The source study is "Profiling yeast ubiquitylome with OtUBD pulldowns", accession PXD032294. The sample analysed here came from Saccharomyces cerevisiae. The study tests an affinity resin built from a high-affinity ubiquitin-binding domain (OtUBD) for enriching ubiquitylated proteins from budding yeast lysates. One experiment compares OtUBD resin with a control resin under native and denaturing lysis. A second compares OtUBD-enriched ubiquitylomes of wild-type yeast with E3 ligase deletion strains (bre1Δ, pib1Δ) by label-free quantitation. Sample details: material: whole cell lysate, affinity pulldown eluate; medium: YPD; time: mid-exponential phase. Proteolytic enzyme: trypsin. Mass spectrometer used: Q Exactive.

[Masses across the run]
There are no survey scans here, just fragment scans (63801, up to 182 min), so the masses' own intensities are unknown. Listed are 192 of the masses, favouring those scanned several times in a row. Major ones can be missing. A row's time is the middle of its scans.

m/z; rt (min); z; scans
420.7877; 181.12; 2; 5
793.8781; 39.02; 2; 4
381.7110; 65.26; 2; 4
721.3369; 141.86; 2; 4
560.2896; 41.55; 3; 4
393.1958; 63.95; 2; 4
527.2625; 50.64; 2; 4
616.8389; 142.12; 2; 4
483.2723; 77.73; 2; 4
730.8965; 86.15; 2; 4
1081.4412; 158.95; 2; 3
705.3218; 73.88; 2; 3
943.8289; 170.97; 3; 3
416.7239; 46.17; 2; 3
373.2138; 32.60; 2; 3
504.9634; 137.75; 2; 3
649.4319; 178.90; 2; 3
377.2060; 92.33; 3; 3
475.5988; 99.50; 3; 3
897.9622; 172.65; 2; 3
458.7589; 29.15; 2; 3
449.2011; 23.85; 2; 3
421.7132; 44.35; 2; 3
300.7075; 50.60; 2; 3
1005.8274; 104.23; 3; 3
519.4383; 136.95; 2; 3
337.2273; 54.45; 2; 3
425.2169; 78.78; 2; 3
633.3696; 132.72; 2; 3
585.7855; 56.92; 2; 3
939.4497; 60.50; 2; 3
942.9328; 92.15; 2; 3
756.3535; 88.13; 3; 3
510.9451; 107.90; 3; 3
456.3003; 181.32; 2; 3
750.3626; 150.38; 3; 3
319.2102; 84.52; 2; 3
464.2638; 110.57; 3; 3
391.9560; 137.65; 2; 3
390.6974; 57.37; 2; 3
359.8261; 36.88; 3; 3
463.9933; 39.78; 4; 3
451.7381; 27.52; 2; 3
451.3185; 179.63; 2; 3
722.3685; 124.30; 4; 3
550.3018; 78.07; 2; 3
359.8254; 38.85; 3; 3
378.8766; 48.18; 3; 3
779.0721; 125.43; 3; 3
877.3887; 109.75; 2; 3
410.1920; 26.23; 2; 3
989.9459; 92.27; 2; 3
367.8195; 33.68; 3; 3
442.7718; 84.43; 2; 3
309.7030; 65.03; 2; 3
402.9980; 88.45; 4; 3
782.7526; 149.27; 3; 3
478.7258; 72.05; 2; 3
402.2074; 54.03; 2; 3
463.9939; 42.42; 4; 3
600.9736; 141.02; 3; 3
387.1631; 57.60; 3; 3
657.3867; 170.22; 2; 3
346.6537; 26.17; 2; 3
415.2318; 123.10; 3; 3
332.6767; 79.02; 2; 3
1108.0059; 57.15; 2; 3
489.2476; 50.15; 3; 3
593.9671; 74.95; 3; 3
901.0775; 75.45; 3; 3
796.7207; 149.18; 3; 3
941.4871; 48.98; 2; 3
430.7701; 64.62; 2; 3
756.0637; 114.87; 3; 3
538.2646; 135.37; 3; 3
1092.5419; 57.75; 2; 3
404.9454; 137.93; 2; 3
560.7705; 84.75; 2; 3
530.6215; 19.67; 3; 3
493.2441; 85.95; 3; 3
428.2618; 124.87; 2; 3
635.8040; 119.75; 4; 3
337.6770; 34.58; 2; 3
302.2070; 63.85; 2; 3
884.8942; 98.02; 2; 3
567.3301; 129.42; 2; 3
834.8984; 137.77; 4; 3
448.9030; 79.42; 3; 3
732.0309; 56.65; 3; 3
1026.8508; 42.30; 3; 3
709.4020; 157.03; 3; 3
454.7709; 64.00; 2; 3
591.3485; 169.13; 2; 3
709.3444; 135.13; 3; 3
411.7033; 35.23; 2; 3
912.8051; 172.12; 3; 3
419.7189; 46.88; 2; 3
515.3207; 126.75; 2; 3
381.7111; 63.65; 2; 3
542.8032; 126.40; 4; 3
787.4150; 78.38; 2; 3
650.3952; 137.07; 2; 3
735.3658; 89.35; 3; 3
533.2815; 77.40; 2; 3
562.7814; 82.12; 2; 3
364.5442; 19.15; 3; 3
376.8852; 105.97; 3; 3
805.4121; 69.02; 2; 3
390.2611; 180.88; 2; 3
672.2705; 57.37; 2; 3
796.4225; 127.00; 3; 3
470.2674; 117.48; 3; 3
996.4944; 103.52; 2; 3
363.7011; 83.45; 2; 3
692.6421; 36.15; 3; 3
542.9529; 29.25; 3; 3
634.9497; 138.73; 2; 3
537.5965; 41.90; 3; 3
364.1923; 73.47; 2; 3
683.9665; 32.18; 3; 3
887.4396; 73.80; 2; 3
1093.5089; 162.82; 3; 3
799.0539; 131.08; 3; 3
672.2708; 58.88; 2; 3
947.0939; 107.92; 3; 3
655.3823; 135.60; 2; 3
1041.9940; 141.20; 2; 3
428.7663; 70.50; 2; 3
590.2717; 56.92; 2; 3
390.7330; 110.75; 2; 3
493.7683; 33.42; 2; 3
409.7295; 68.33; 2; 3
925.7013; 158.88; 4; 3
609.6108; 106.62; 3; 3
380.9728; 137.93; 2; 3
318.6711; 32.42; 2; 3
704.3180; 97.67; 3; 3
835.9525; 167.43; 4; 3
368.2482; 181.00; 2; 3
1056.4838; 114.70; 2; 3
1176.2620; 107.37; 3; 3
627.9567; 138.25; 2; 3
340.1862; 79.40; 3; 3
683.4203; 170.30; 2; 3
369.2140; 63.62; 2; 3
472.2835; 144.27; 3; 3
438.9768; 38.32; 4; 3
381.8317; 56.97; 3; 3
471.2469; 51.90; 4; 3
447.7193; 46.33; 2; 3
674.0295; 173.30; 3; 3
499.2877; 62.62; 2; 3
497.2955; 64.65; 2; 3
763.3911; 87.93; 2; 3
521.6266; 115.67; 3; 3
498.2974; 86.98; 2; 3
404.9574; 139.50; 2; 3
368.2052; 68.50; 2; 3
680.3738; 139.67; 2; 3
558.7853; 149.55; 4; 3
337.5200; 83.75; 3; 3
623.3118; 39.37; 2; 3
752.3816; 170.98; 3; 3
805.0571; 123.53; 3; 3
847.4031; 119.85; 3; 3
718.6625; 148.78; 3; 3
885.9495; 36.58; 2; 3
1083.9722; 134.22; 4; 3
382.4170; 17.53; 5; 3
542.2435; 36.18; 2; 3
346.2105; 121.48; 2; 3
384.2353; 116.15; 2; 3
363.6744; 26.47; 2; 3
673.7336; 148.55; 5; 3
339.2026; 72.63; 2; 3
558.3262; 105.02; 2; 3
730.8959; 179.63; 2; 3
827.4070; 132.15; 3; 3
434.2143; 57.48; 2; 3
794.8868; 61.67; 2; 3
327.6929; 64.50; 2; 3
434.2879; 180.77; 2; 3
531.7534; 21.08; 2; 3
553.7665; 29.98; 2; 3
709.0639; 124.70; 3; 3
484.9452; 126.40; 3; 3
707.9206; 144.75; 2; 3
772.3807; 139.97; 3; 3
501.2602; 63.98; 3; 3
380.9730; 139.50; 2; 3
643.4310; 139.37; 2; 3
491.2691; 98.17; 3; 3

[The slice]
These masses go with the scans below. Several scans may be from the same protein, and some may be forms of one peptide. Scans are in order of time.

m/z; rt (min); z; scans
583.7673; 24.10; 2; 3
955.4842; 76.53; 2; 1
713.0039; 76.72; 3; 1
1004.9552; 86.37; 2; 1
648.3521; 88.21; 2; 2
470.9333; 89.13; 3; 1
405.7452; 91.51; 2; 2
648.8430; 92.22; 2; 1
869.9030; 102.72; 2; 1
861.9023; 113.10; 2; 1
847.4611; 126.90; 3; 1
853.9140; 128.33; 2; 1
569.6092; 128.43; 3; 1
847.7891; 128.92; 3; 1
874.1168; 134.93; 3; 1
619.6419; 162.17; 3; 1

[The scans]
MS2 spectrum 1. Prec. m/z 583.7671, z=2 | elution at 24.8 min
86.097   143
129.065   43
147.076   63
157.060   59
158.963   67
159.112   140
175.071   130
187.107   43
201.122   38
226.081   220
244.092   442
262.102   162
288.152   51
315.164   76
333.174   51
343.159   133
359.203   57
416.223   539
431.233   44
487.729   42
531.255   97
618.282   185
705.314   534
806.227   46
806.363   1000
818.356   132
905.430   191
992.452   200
Rank 1: SSSVTSSN(+0.98)GPSR, probability 99%
Peak identities: 359.20 is y3 +PSR, 416.22 is y4 +G, 531.26 is y5 +N(+0.98), 618.28 is y6 +S, 705.31 is y7 +S, 806.36 is y8 +T, 905.43 is y9 +V, 992.45 is y10 +S, 175.07 is b2 +SS, 262.10 is b3 +S, 487.73 is y10-H2O++, 157.06 is b2-H2O, 244.09 is b3-H2O, 343.16 is b4-H2O, 147.08 is a2, 159.11 is internal-SV-CO, 187.11 is internal-SV, 201.12 is internal-VT, 288.15 is internal-SVT

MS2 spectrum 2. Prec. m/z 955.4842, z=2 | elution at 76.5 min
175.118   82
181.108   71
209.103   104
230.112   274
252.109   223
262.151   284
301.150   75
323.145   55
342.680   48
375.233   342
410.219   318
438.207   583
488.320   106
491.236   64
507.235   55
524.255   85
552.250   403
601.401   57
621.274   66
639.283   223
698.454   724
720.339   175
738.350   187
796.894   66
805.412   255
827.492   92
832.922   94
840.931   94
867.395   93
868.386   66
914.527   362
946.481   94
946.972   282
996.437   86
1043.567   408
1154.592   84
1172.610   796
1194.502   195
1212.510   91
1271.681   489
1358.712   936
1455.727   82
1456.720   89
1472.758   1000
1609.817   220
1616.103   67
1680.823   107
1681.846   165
Rank 1: TQAHNSVEESEPIIISR, probability 99%
Peak identities: 175.12 is y1 +R, 262.15 is y2 +S, 375.23 is y3 +I, 488.32 is y4 +I, 601.40 is y5 +I, 698.45 is y6 +P, 827.49 is y7 +E, 914.53 is y8 +S, 1043.57 is y9 +E, 1172.61 is y10 +E, 1271.68 is y11 +V, 1358.71 is y12 +S, 1472.76 is y13 +N, 1609.82 is y14 +H, 805.41 is y14++, 840.93 is y15++ +A, 230.11 is b2 +TQ, 301.15 is b3 +A, 438.21 is b4 +H, 552.25 is b5 +N, 639.28 is b6 +S, 738.35 is b7 +V, 867.40 is b8 +E, 996.44 is b9 +E, 1212.51 is b11 +SE, 1154.59 is y10-H2O, 1455.73 is y13-NH3, 796.89 is y14-NH3++, 621.27 is b6-H2O, 720.34 is b7-H2O, 1194.50 is b11-H2O, 524.26 is a5, 946.48 is p-H2O++, 946.97 is p-NH3++, 181.11 is internal-AH-CO, 209.10 is internal-AH, 252.11 is internal-HN, 323.15 is internal-AHN, 1456.72 is y13-NH3 iso1

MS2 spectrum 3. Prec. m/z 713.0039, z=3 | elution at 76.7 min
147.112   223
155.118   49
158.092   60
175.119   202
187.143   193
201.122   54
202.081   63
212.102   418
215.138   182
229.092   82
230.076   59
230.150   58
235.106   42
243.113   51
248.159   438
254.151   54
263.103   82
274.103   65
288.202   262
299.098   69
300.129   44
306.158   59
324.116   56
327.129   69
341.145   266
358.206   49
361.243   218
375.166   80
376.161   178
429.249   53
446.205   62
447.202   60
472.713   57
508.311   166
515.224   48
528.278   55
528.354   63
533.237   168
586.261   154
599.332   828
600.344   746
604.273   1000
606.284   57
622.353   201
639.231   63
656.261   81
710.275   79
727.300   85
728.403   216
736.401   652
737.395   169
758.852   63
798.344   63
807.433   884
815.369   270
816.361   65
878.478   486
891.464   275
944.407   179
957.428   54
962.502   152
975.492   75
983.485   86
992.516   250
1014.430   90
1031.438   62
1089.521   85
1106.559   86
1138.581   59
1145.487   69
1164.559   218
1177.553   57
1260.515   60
Rank 1: KMDASAPNESNNAANNFLTK, probability 99%
Peak identities: 147.11 is y1 +K, 248.16 is y2 +T, 361.24 is y3 +L, 508.31 is y4 +F, 622.35 is y5 +N, 736.40 is y6 +N, 807.43 is y7 +A, 878.48 is y8 +A, 992.52 is y9 +N, 1106.56 is y10 +N, 375.17 is b3 +KMD, 446.21 is b4 +A, 533.24 is b5 +S, 604.27 is b6 +A, 815.37 is b8 +PN, 944.41 is b9 +E, 472.71 is b9++, 1031.44 is b10 +S, 1145.49 is b11 +N, 230.15 is y2-H2O, 975.49 is y9-NH3, 1089.52 is y10-NH3, 758.85 is y14-NH3++, 243.11 is b2-NH3, 515.22 is b5-H2O, 586.26 is b6-H2O, 798.34 is b8-NH3, 187.14 is internal-LT-CO, 202.08 is internal-SN, 212.10 is internal-PN, 215.14 is internal-LT, 229.09 is internal-NN, 274.10 is internal-DAS, 300.13 is internal-NNA, 341.15 is internal-PNE, 376.16 is internal-NNF, 656.26 is internal-PNESNN

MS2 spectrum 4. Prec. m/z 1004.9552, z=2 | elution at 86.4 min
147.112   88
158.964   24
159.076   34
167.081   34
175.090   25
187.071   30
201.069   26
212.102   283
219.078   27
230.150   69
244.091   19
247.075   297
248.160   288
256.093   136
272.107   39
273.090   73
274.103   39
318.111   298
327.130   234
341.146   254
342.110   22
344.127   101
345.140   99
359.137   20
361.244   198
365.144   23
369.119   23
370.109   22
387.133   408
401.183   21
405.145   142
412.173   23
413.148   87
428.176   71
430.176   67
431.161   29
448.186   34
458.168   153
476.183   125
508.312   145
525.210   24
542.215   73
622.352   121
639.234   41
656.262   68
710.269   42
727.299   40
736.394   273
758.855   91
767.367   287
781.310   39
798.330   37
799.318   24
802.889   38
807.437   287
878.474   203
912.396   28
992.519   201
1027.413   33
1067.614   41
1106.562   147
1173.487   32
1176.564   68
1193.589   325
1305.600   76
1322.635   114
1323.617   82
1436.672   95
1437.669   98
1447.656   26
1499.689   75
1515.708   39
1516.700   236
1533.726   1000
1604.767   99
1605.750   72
Against scan 3, this peptide measures about 128.09 Da lighter. The peaks in common include scan 3's y3, y4, y5, y6, y7, y8, y9 and y10. Shifted by that mass: that scan's b3 to 247.08 (b2 here), b4 to 318.11 (b3 here), b5 to 405.15 (b4 here), b6 to 476.18 (b5 here).
Rank 1: MDASAPNESNNAANNFLTK, probability 99%
Peak identities: 147.11 is y1 +K, 248.16 is y2 +T, 361.24 is y3 +L, 508.31 is y4 +F, 622.35 is y5 +N, 736.39 is y6 +N, 807.44 is y7 +A, 878.47 is y8 +A, 992.52 is y9 +N, 1106.56 is y10 +N, 1193.59 is y11 +S, 1322.64 is y12 +E, 1436.67 is y13 +N, 1533.73 is y14 +P, 767.37 is y14++, 1604.77 is y15 +A, 802.89 is y15++, 247.08 is b2 +MD, 318.11 is b3 +A, 405.15 is b4 +S, 476.18 is b5 +A, 230.15 is y2-H2O, 1176.56 is y11-NH3, 1305.60 is y12-NH3, 1515.71 is y14-H2O, 1516.70 is y14-NH3, 758.86 is y14-NH3++, 387.13 is b4-H2O, 458.17 is b5-H2O, 219.08 is a2, 448.19 is a5, 159.08 is internal-AS, 187.07 is internal-DA, 212.10 is internal-PN, 244.09 is internal-NE, 256.09 is internal-DAS-H2O, 274.10 is internal-DAS, 341.15 is internal-PNE, 345.14 is internal-DASA, 428.18 is internal-PNES, 656.26 is internal-PNESNN, 1437.67 is y13 iso1

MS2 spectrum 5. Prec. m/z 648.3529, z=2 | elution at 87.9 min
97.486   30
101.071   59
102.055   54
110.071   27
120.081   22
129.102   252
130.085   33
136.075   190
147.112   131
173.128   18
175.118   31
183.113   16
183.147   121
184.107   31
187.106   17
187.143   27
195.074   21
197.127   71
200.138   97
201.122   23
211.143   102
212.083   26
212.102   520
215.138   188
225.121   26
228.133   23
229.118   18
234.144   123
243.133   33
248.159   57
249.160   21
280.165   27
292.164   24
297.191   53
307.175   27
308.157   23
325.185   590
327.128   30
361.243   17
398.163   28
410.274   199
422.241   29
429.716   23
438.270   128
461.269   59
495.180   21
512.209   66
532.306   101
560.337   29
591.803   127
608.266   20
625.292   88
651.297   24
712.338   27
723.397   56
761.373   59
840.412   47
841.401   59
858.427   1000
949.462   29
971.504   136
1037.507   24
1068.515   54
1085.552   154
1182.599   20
Rank 1: LPNLPNDANLSK, probability 99%
Peak identities: 147.11 is y1 +K, 234.14 is y2 +S, 461.27 is y4 +NL, 532.31 is y5 +A, 761.37 is y7 +ND, 858.43 is y8 +P, 429.72 is y8++, 971.50 is y9 +L, 1085.55 is y10 +N, 1182.60 is y11 +P, 591.80 is y11++, 211.14 is b2 +LP, 325.19 is b3 +N, 438.27 is b4 +L, 949.46 is b9, 129.10 is y1-H2O, 130.09 is y1-NH3, 840.41 is y8-H2O, 841.40 is y8-NH3, 1068.52 is y10-NH3, 307.18 is b3-H2O, 308.16 is b3-NH3, 183.15 is a2, 297.19 is a3, 410.27 is a4, 173.13 is internal-LS-CO, 183.11 is internal-LS-H2O, 184.11 is internal-PN-CO, 200.14 is internal-NL-CO, 201.12 is internal-LS, 212.10 is internal-PN, 228.13 is internal-NL, 327.13 is internal-PND, 398.16 is internal-PNDA, 512.21 is internal-PNDAN, 625.29 is internal-PNDANL

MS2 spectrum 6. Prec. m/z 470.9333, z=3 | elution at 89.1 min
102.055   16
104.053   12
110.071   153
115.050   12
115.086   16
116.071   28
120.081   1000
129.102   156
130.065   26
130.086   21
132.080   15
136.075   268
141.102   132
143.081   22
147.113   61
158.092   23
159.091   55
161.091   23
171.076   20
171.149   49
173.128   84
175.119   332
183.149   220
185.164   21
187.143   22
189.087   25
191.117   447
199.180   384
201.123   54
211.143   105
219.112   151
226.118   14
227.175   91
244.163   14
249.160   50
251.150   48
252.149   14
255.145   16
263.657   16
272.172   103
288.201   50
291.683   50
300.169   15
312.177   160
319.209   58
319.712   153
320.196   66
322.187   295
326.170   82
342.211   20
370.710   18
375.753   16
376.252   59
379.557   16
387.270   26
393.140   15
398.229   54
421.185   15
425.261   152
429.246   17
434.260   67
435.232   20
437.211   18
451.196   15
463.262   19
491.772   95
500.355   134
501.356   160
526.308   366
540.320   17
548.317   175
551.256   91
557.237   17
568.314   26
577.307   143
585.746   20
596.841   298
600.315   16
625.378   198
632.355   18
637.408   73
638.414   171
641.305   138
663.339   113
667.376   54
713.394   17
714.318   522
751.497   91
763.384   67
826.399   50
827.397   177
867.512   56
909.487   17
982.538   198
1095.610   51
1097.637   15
Rank 1: FAPLDK(+114.04)VTLHR, probability 90%
Peak identities: 175.12 is y1 +R, 312.18 is y2 +H, 425.26 is y3 +L, 526.31 is y4 +T, 263.66 is y4++, 625.38 is y5 +V, 867.51 is y6 +K(+114.04), 434.26 is y6++, 982.54 is y7 +D, 491.77 is y7++, 548.32 is y8++ +L, 596.84 is y9++ +P, 398.23 is y9+++, 632.36 is y10++ +A, 219.11 is b2 +FA, 429.25 is b4 +PL, 158.09 is y1-NH3, 255.15 is y4-NH3++, 191.12 is a2, 173.13 is internal-VT-CO, 183.15 is internal-PL-CO, 201.12 is internal-VT, 211.14 is internal-PL, 251.15 is internal-LH, 326.17 is internal-PLD, 342.21 is internal-K(+114.04)V, 667.38 is internal-PLDK(+114.04)V, 110.07 is imm. H, 120.08 is imm. F

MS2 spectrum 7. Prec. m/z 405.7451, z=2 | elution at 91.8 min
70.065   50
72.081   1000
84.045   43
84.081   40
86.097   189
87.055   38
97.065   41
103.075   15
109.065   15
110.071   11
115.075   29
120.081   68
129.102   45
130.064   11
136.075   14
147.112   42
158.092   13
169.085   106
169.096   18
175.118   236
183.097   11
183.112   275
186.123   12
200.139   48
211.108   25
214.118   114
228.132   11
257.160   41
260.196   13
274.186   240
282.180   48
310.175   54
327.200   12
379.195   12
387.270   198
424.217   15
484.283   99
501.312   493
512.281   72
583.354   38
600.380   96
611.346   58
Rank 1: (-17.03)-QVVNIVR, probability 99%
Peak identities: 175.12 is y1 +R, 274.19 is y2 +V, 387.27 is y3 +I, 501.31 is y4 +N, 600.38 is y5 +V, 211.11 is b2 +(-17.03)-QV, 310.18 is b3 +V, 424.22 is b4 +N, 158.09 is y1-NH3, 257.16 is y2-NH3, 484.28 is y4-NH3, 583.35 is y5-NH3, 84.05 is a1, 183.11 is a2, 282.18 is a3, 186.12 is internal-VN-CO, 200.14 is internal-NI-CO, 214.12 is internal-VN, 228.13 is internal-NI, 327.20 is internal-VNI, 72.08 is imm. V, 86.10 is imm. L/I, 87.06 is imm. N

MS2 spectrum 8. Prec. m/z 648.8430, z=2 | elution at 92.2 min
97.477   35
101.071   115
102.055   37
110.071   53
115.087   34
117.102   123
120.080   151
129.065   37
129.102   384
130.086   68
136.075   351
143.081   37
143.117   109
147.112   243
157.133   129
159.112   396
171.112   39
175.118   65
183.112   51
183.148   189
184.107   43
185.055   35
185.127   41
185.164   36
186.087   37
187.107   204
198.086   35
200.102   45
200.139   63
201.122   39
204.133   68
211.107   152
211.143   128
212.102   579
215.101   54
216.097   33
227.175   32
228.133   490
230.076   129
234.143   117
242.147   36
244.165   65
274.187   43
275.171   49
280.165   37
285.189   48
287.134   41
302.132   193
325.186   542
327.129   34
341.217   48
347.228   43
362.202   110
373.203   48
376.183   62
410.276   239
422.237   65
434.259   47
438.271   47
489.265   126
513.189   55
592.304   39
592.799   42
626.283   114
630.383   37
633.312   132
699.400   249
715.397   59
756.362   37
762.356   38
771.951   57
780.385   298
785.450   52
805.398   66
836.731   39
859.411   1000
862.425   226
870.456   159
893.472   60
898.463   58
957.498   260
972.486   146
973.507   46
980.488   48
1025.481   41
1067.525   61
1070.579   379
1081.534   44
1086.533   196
Rank 1: LPNLPN(+0.98)DANLSK, probability 50%; else LPNLPNDAN(+0.98)LSK, probability 50%
Peak identities, taking the likeliest candidate: 147.11 is y1 +K, 234.14 is y2 +S, 347.23 is y3 +L, 762.36 is y7, 859.41 is y8 +P, 972.49 is y9 +L, 1086.53 is y10 +N, 592.30 is y11++ +P, 211.14 is b2 +LP, 325.19 is b3 +N, 438.27 is b4 +L, 129.10 is y1-H2O, 130.09 is y1-NH3, 633.31 is b6-NH3, 183.15 is a2, 410.28 is a4, 422.24 is internal-PNLP, 513.19 is internal-PN(+0.98)DAN

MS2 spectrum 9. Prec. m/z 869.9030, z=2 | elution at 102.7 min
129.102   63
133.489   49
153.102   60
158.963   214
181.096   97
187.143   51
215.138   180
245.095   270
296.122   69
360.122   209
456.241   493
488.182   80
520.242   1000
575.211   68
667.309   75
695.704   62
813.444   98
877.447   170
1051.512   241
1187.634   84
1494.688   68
Rank 1: PM(+15.99)DQSISSPLFPM(+15.99)EK, probability 99%
Peak identities: 520.24 is y4, 667.31 is y5 +F, 877.45 is y7 +PL, 1051.51 is y9 +SS, 245.10 is b2 +PM(+15.99), 360.12 is b3 +D, 488.18 is b4 +Q, 575.21 is b5 +S, 129.10 is y1-H2O, 456.24 is y4-CH4SO, 813.44 is y7-CH4SO, 1187.63 is y11-CH4SO, 181.10 is b2-CH4SO, 296.12 is b3-CH4SO

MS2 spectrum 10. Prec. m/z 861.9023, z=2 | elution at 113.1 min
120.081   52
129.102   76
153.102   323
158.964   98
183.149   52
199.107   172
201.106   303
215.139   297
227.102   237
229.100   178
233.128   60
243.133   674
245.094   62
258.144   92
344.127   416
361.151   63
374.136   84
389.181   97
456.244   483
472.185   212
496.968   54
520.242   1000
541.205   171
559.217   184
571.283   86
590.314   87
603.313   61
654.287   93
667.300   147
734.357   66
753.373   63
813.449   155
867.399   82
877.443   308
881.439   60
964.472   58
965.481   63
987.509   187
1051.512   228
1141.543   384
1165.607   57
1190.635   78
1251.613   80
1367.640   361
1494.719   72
Relative to scan 9, this peptide measures about 16.00 Da lighter. Shared peaks include scan 9's y4, y7 and y9. Shifted by that mass: scan 9's b2 to 229.10, b3 to 344.13, b4 to 472.19, b5 to 559.22.
Rank 1: PMDQSISSPLFPM(+15.99)EK, probability 90%
Peak identities: 520.24 is y4, 877.44 is y7 +PLF, 964.47 is y8 +S, 1051.51 is y9 +S, 1251.61 is y11 +SI, 1494.72 is y13 +DQ, 229.10 is b2 +PM, 344.13 is b3 +D, 472.19 is b4 +Q, 559.22 is b5 +S, 129.10 is y1-H2O, 258.14 is y2-H2O, 456.24 is y4-CH4SO, 603.31 is y5-CH4SO, 813.45 is y7-CH4SO, 987.51 is y9-CH4SO, 541.21 is b5-H2O, 654.29 is b6-H2O, 201.11 is a2, 245.09 is internal-PM(+15.99), 374.14 is internal-PM(+15.99)E, 120.08 is imm. F, 965.48 is y8 iso1

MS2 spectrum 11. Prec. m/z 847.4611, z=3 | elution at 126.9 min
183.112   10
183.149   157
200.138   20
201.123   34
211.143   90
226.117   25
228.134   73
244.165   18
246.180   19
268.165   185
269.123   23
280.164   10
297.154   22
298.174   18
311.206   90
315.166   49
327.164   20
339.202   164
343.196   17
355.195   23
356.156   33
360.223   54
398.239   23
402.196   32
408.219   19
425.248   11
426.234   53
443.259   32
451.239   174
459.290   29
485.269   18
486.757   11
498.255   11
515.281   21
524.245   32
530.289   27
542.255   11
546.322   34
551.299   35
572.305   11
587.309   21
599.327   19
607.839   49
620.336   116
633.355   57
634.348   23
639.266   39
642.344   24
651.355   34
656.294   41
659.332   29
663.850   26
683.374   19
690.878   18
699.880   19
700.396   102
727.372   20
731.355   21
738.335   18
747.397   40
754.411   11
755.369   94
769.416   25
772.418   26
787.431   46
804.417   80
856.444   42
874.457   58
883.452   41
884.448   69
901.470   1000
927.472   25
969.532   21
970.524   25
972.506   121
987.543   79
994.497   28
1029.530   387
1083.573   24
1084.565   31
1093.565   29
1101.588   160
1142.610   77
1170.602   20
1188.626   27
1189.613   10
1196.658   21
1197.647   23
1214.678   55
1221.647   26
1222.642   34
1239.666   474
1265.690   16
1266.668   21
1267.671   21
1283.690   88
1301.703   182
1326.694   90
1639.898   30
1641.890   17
Rank 1: KNSISGLSSLNLSPLGAPGNSSVNVK, probability 99%
Peak identities: 246.18 is y2 +VK, 360.22 is y3 +N, 459.29 is y4 +V, 546.32 is y5 +S, 633.36 is y6 +S, 747.40 is y7 +N, 804.42 is y8 +G, 901.47 is y9 +P, 451.24 is y9++, 972.51 is y10 +A, 486.76 is y10++, 1029.53 is y11 +G, 1142.61 is y12 +L, 1239.67 is y13 +P, 620.34 is y13++, 1326.69 is y14 +S, 663.85 is y14++, 443.26 is b4, 530.29 is b5 +S, 587.31 is b6 +G, 700.40 is b7 +L, 787.43 is b8 +S, 874.46 is b9 +S, 987.54 is b10 +L, 1101.59 is b11 +N, 551.30 is b11++, 1214.68 is b12 +L, 607.84 is b12++, 1301.70 is b13 +S, 651.36 is b13++, 699.88 is b14++ +P, 1639.90 is b17 +LGA, 343.20 is y3-NH3, 883.45 is y9-H2O, 884.45 is y9-NH3, 1221.65 is y13-H2O, 1222.64 is y13-NH3, 226.12 is b2-NH3, 425.25 is b4-H2O, 426.23 is b4-NH3, 683.37 is b7-NH3, 769.42 is b8-H2O, 856.44 is b9-H2O, 969.53 is b10-H2O, 970.52 is b10-NH3, 485.27 is b10-H2O++, 1083.57 is b11-H2O, 1084.57 is b11-NH3, 1196.66 is b12-H2O, 599.33 is b12-NH3++, 1283.69 is b13-H2O, 642.34 is b13-H2O++, 690.88 is b14-H2O++, 1188.63 is b25-H2O++, 183.11 is internal-SI-H2O, 183.15 is internal-PL-CO, 200.14 is internal-LN-CO, 201.12 is internal-SI, 211.14 is internal-PL, 228.13 is internal-LN, 268.17 is internal-PLG, 269.12 is internal-PGN, 280.16 is internal-LSP-H2O, 297.15 is internal-NSI-H2O, 298.17 is internal-LSP, 315.17 is internal-NSI, 339.20 is internal-PLGA, 355.20 is internal-SPLG, 356.16 is internal-PGNS, 402.20 is internal-NSIS, 542.26 is internal-PGNSSV

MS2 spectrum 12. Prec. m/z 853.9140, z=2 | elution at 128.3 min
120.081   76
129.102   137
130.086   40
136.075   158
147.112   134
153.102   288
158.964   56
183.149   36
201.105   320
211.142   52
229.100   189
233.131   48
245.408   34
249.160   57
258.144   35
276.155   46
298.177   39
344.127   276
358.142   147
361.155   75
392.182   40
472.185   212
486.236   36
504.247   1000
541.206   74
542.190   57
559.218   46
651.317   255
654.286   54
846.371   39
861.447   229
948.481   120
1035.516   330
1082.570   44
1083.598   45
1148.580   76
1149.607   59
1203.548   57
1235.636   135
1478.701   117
Against scan 10, this peptide measures about 15.98 Da lighter. The peaks in common include that scan's b2, b3, b4 and b5. Moved by the same mass: that scan's y7 to 861.45, y8 to 948.48, y9 to 1035.52, y11 to 1235.64.
Rank 1: PMDQSISSPLFPMEK, probability 99%
Peak identities: 147.11 is y1 +K, 276.16 is y2 +E, 504.25 is y4 +PM, 651.32 is y5 +F, 861.45 is y7 +PL, 948.48 is y8 +S, 1035.52 is y9 +S, 1235.64 is y11 +SI, 1478.70 is y13 +DQ, 229.10 is b2 +PM, 344.13 is b3 +D, 472.19 is b4 +Q, 559.22 is b5 +S, 846.37 is b8 +ISS, 129.10 is y1-H2O, 130.09 is y1-NH3, 258.14 is y2-H2O, 486.24 is y4-H2O, 541.21 is b5-H2O, 542.19 is b5-NH3, 654.29 is b6-H2O, 201.11 is a2, 183.15 is internal-PL-CO, 211.14 is internal-PL, 298.18 is internal-SPL, 358.14 is internal-PME, 120.08 is imm. F

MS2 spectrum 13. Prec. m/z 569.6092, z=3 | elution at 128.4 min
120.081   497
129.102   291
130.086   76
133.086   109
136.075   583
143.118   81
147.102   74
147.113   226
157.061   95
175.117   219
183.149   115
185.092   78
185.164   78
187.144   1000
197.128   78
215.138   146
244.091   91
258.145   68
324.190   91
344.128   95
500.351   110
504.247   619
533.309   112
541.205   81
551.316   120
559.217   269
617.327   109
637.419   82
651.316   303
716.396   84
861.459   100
The same neutral mass as scan 12, in a different charge state and at about the same time. The peaks in common include that scan's b3, b5, y1, y4, y5 and y7.
Rank 1: PMDQSISSPLFPMEK, probability 90%
Peak identities: 147.11 is y1 +K, 504.25 is y4 +PME, 651.32 is y5 +F, 861.46 is y7 +PL, 344.13 is b3 +PMD, 559.22 is b5 +QS, 129.10 is y1-H2O, 130.09 is y1-NH3, 258.15 is y2-H2O, 541.21 is b5-H2O, 120.08 is imm. F

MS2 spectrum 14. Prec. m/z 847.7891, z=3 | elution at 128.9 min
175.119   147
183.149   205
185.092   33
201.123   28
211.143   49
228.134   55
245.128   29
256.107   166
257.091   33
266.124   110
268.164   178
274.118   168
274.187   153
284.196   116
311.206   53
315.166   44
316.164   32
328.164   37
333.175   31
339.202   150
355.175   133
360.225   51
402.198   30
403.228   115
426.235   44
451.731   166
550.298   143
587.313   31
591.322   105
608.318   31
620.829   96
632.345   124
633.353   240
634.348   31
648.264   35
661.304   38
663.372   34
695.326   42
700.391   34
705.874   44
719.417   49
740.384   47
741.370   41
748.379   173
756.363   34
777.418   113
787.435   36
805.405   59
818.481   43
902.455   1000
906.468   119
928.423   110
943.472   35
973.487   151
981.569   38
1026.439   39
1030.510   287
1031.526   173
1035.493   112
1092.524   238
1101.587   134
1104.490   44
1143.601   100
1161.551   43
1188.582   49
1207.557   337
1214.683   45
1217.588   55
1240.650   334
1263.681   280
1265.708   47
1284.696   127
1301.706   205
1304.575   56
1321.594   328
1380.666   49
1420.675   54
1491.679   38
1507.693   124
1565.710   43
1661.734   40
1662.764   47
Against scan 11, the neutral mass is about 0.98 Da heavier. The peaks in common include that scan's b6, b7, b8, b11, b12, b13, y3 and y6. Moved by the same mass, divided by the ion's charge: that scan's y7 to 748.38, y8 to 805.41, y9 to 902.46, y9++ to 451.73, y10 to 973.49.
Rank 1: KNSISGLSSLNLSPLGAPGN(+0.98)SSVNVK, probability 98%
Peak identities: 360.23 is y3 +NVK, 633.35 is y6 +SSV, 748.38 is y7 +N(+0.98), 805.41 is y8 +G, 902.46 is y9 +P, 451.73 is y9++, 973.49 is y10 +A, 1030.51 is y11 +G, 1143.60 is y12 +L, 1240.65 is y13 +P, 620.83 is y13++, 587.31 is b6, 700.39 is b7 +L, 787.44 is b8 +S, 1101.59 is b11 +SLN, 1214.68 is b12 +L, 1301.71 is b13 +S, 426.24 is b4-NH3, 1284.70 is b13-NH3, 268.16 is internal-PLG, 315.17 is internal-NSI, 339.20 is internal-PLGA, 402.20 is internal-NSIS

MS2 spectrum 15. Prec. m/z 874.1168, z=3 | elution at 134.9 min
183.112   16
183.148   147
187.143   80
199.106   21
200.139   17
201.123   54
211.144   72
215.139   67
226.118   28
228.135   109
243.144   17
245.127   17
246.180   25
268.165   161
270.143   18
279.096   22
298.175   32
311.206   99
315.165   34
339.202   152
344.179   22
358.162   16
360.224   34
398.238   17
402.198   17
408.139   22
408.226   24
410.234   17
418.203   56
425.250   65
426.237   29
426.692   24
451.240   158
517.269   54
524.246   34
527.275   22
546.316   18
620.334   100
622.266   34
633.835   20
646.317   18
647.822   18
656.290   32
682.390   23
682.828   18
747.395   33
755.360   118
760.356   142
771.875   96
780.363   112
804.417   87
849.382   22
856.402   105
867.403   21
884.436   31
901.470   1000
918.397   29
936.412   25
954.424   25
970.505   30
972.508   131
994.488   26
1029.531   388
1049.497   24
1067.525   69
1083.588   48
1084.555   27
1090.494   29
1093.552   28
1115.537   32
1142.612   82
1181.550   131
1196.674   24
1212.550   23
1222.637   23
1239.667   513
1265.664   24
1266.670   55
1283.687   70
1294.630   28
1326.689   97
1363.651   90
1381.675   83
Relative to scan 11, the neutral mass is about 79.97 Da heavier. The peaks in common include scan 11's y9, y9++, y10, y11, y12, y13, y13++ and y14. Shifted by that mass: scan 11's b7 to 780.36, b8 to 867.40, b9 to 954.42, b10 to 1067.53, b11 to 1181.55.
Rank 1: KNS(+79.97)ISGLSSLNLSPLGAPGNSSVNVK, probability 55%; else KNSIS(+79.97)GLSSLNLSPLGAPGNSSVNVK, probability 40%
Peak identities, taking the likeliest candidate: 246.18 is y2 +VK, 360.22 is y3 +N, 546.32 is y5 +SV, 747.40 is y7 +NS, 804.42 is y8 +G, 901.47 is y9 +P, 451.24 is y9++, 972.51 is y10 +A, 1029.53 is y11 +G, 1142.61 is y12 +L, 1239.67 is y13 +P, 620.33 is y13++, 1326.69 is y14 +S, 243.14 is b2 +KN, 780.36 is b7, 867.40 is b8 +S, 954.42 is b9 +S, 1067.53 is b10 +L, 1181.55 is b11 +N, 1294.63 is b12 +L, 647.82 is b12++, 1381.68 is b13 +S, 994.49 is b20++, 884.44 is y9-NH3, 1222.64 is y13-NH3, 226.12 is b2-NH3, 425.25 is b4-H3PO4, 682.39 is b7-H3PO4, 849.38 is b8-H2O, 936.41 is b9-H2O, 1049.50 is b10-H2O, 1083.59 is b11-H3PO4, 1196.67 is b12-H3PO4, 1283.69 is b13-H3PO4, 1363.65 is b13-H2O, 682.83 is b13-NH3++, 183.11 is internal-IS-H2O, 183.15 is internal-PL-CO, 200.14 is internal-LN-CO, 201.12 is internal-IS, 211.14 is internal-PL, 228.14 is internal-LN, 268.17 is internal-PLG, 298.18 is internal-LSP, 315.17 is internal-SLN, 339.20 is internal-PLGA, 402.20 is internal-SSLN

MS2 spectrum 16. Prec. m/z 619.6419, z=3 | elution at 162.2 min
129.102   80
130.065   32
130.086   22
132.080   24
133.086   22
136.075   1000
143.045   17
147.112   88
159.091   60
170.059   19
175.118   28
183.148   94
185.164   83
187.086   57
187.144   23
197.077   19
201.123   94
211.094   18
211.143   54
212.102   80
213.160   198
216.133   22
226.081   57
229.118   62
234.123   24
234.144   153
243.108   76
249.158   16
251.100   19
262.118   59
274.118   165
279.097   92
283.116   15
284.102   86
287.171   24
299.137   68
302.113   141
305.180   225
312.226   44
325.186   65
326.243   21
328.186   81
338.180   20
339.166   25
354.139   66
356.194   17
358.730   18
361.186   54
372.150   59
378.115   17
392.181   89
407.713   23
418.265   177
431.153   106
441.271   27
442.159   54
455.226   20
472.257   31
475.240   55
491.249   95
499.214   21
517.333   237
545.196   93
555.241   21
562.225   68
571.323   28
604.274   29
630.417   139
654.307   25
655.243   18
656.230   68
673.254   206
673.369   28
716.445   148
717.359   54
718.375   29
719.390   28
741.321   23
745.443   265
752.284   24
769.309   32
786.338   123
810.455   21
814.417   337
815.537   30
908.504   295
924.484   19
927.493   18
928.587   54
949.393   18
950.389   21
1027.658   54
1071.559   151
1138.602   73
Rank 1: DWENQLYYDIVIASK, probability 99%
Peak identities: 147.11 is y1 +K, 234.14 is y2 +S, 305.18 is y3 +A, 418.27 is y4 +I, 517.33 is y5 +V, 630.42 is y6 +I, 745.44 is y7 +D, 908.50 is y8 +Y, 1071.56 is y9 +Y, 302.11 is b2 +DW, 431.15 is b3 +E, 545.20 is b4 +N, 673.25 is b5 +Q, 786.34 is b6 +L, 949.39 is b7 +Y, 129.10 is y1-H2O, 130.09 is y1-NH3, 216.13 is y2-H2O, 287.17 is y3-H2O, 201.12 is y4-NH3++, 284.10 is b2-H2O, 655.24 is b5-H2O, 656.23 is b5-NH3, 769.31 is b6-NH3, 274.12 is a2, 185.16 is internal-IV-CO, 213.16 is internal-IV, 229.12 is internal-DI, 243.11 is internal-NQ, 251.10 is internal-YD-CO, 279.10 is internal-YD, 326.24 is internal-IVI, 328.19 is internal-DIV, 354.14 is internal-ENQ-H2O, 356.19 is internal-NQL, 372.15 is internal-ENQ, 392.18 is internal-YDI, 441.27 is internal-DIVI, 442.16 is internal-YYD, 491.25 is internal-YDIV, 555.24 is internal-LYYD, 136.08 is imm. Y, 159.09 is imm. W, 950.39 is b7 iso1

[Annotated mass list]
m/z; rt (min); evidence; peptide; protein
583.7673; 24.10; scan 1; SSSVTSSN(+0.98)GPSR; ALY2
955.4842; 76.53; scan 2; TQAHNSVEESEPIIISR; ALY2
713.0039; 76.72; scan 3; KMDASAPNESNNAANNFLTK; ALY2
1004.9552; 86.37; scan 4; MDASAPNESNNAANNFLTK; ALY2
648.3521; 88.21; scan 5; LPNLPNDANLSK; ALY2
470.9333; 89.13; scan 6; FAPLDK(+114.04)VTLHR; ALY2 (or a close relative)
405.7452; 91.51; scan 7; (-17.03)-QVVNIVR; ALY2
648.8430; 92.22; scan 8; LPNLPN(+0.98)DANLSK (site uncertain); ALY2
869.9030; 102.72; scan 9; PM(+15.99)DQSISSPLFPM(+15.99)EK; ALY2
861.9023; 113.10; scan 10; PMDQSISSPLFPM(+15.99)EK; ALY2
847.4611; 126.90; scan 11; KNSISGLSSLNLSPLGAPGNSSVNVK; ALY2
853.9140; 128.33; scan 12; PMDQSISSPLFPMEK; ALY2
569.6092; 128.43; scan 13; PMDQSISSPLFPMEK; ALY2
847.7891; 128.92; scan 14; KNSISGLSSLNLSPLGAPGN(+0.98)SSVNVK; ALY2
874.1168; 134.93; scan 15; KNS(+79.97)ISGLSSLNLSPLGAPGNSSVNVK (site uncertain); ALY2
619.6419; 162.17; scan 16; DWENQLYYDIVIASK; ALY2

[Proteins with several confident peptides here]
- Scans 1, 2, 3, 4, 5, 6, 7, 8, 9, 10, 11, 12, 13, 14, 15 and 16: 10 peptides of Arrestin-related trafficking adapter 3 (ALY2, P47029). These scans cover residues 2-16, 125-144, 164-189, 199-210, 335-373, 387-397 and 434-445 of its 1046 residues. 1 of the peptides could also come from a close relative.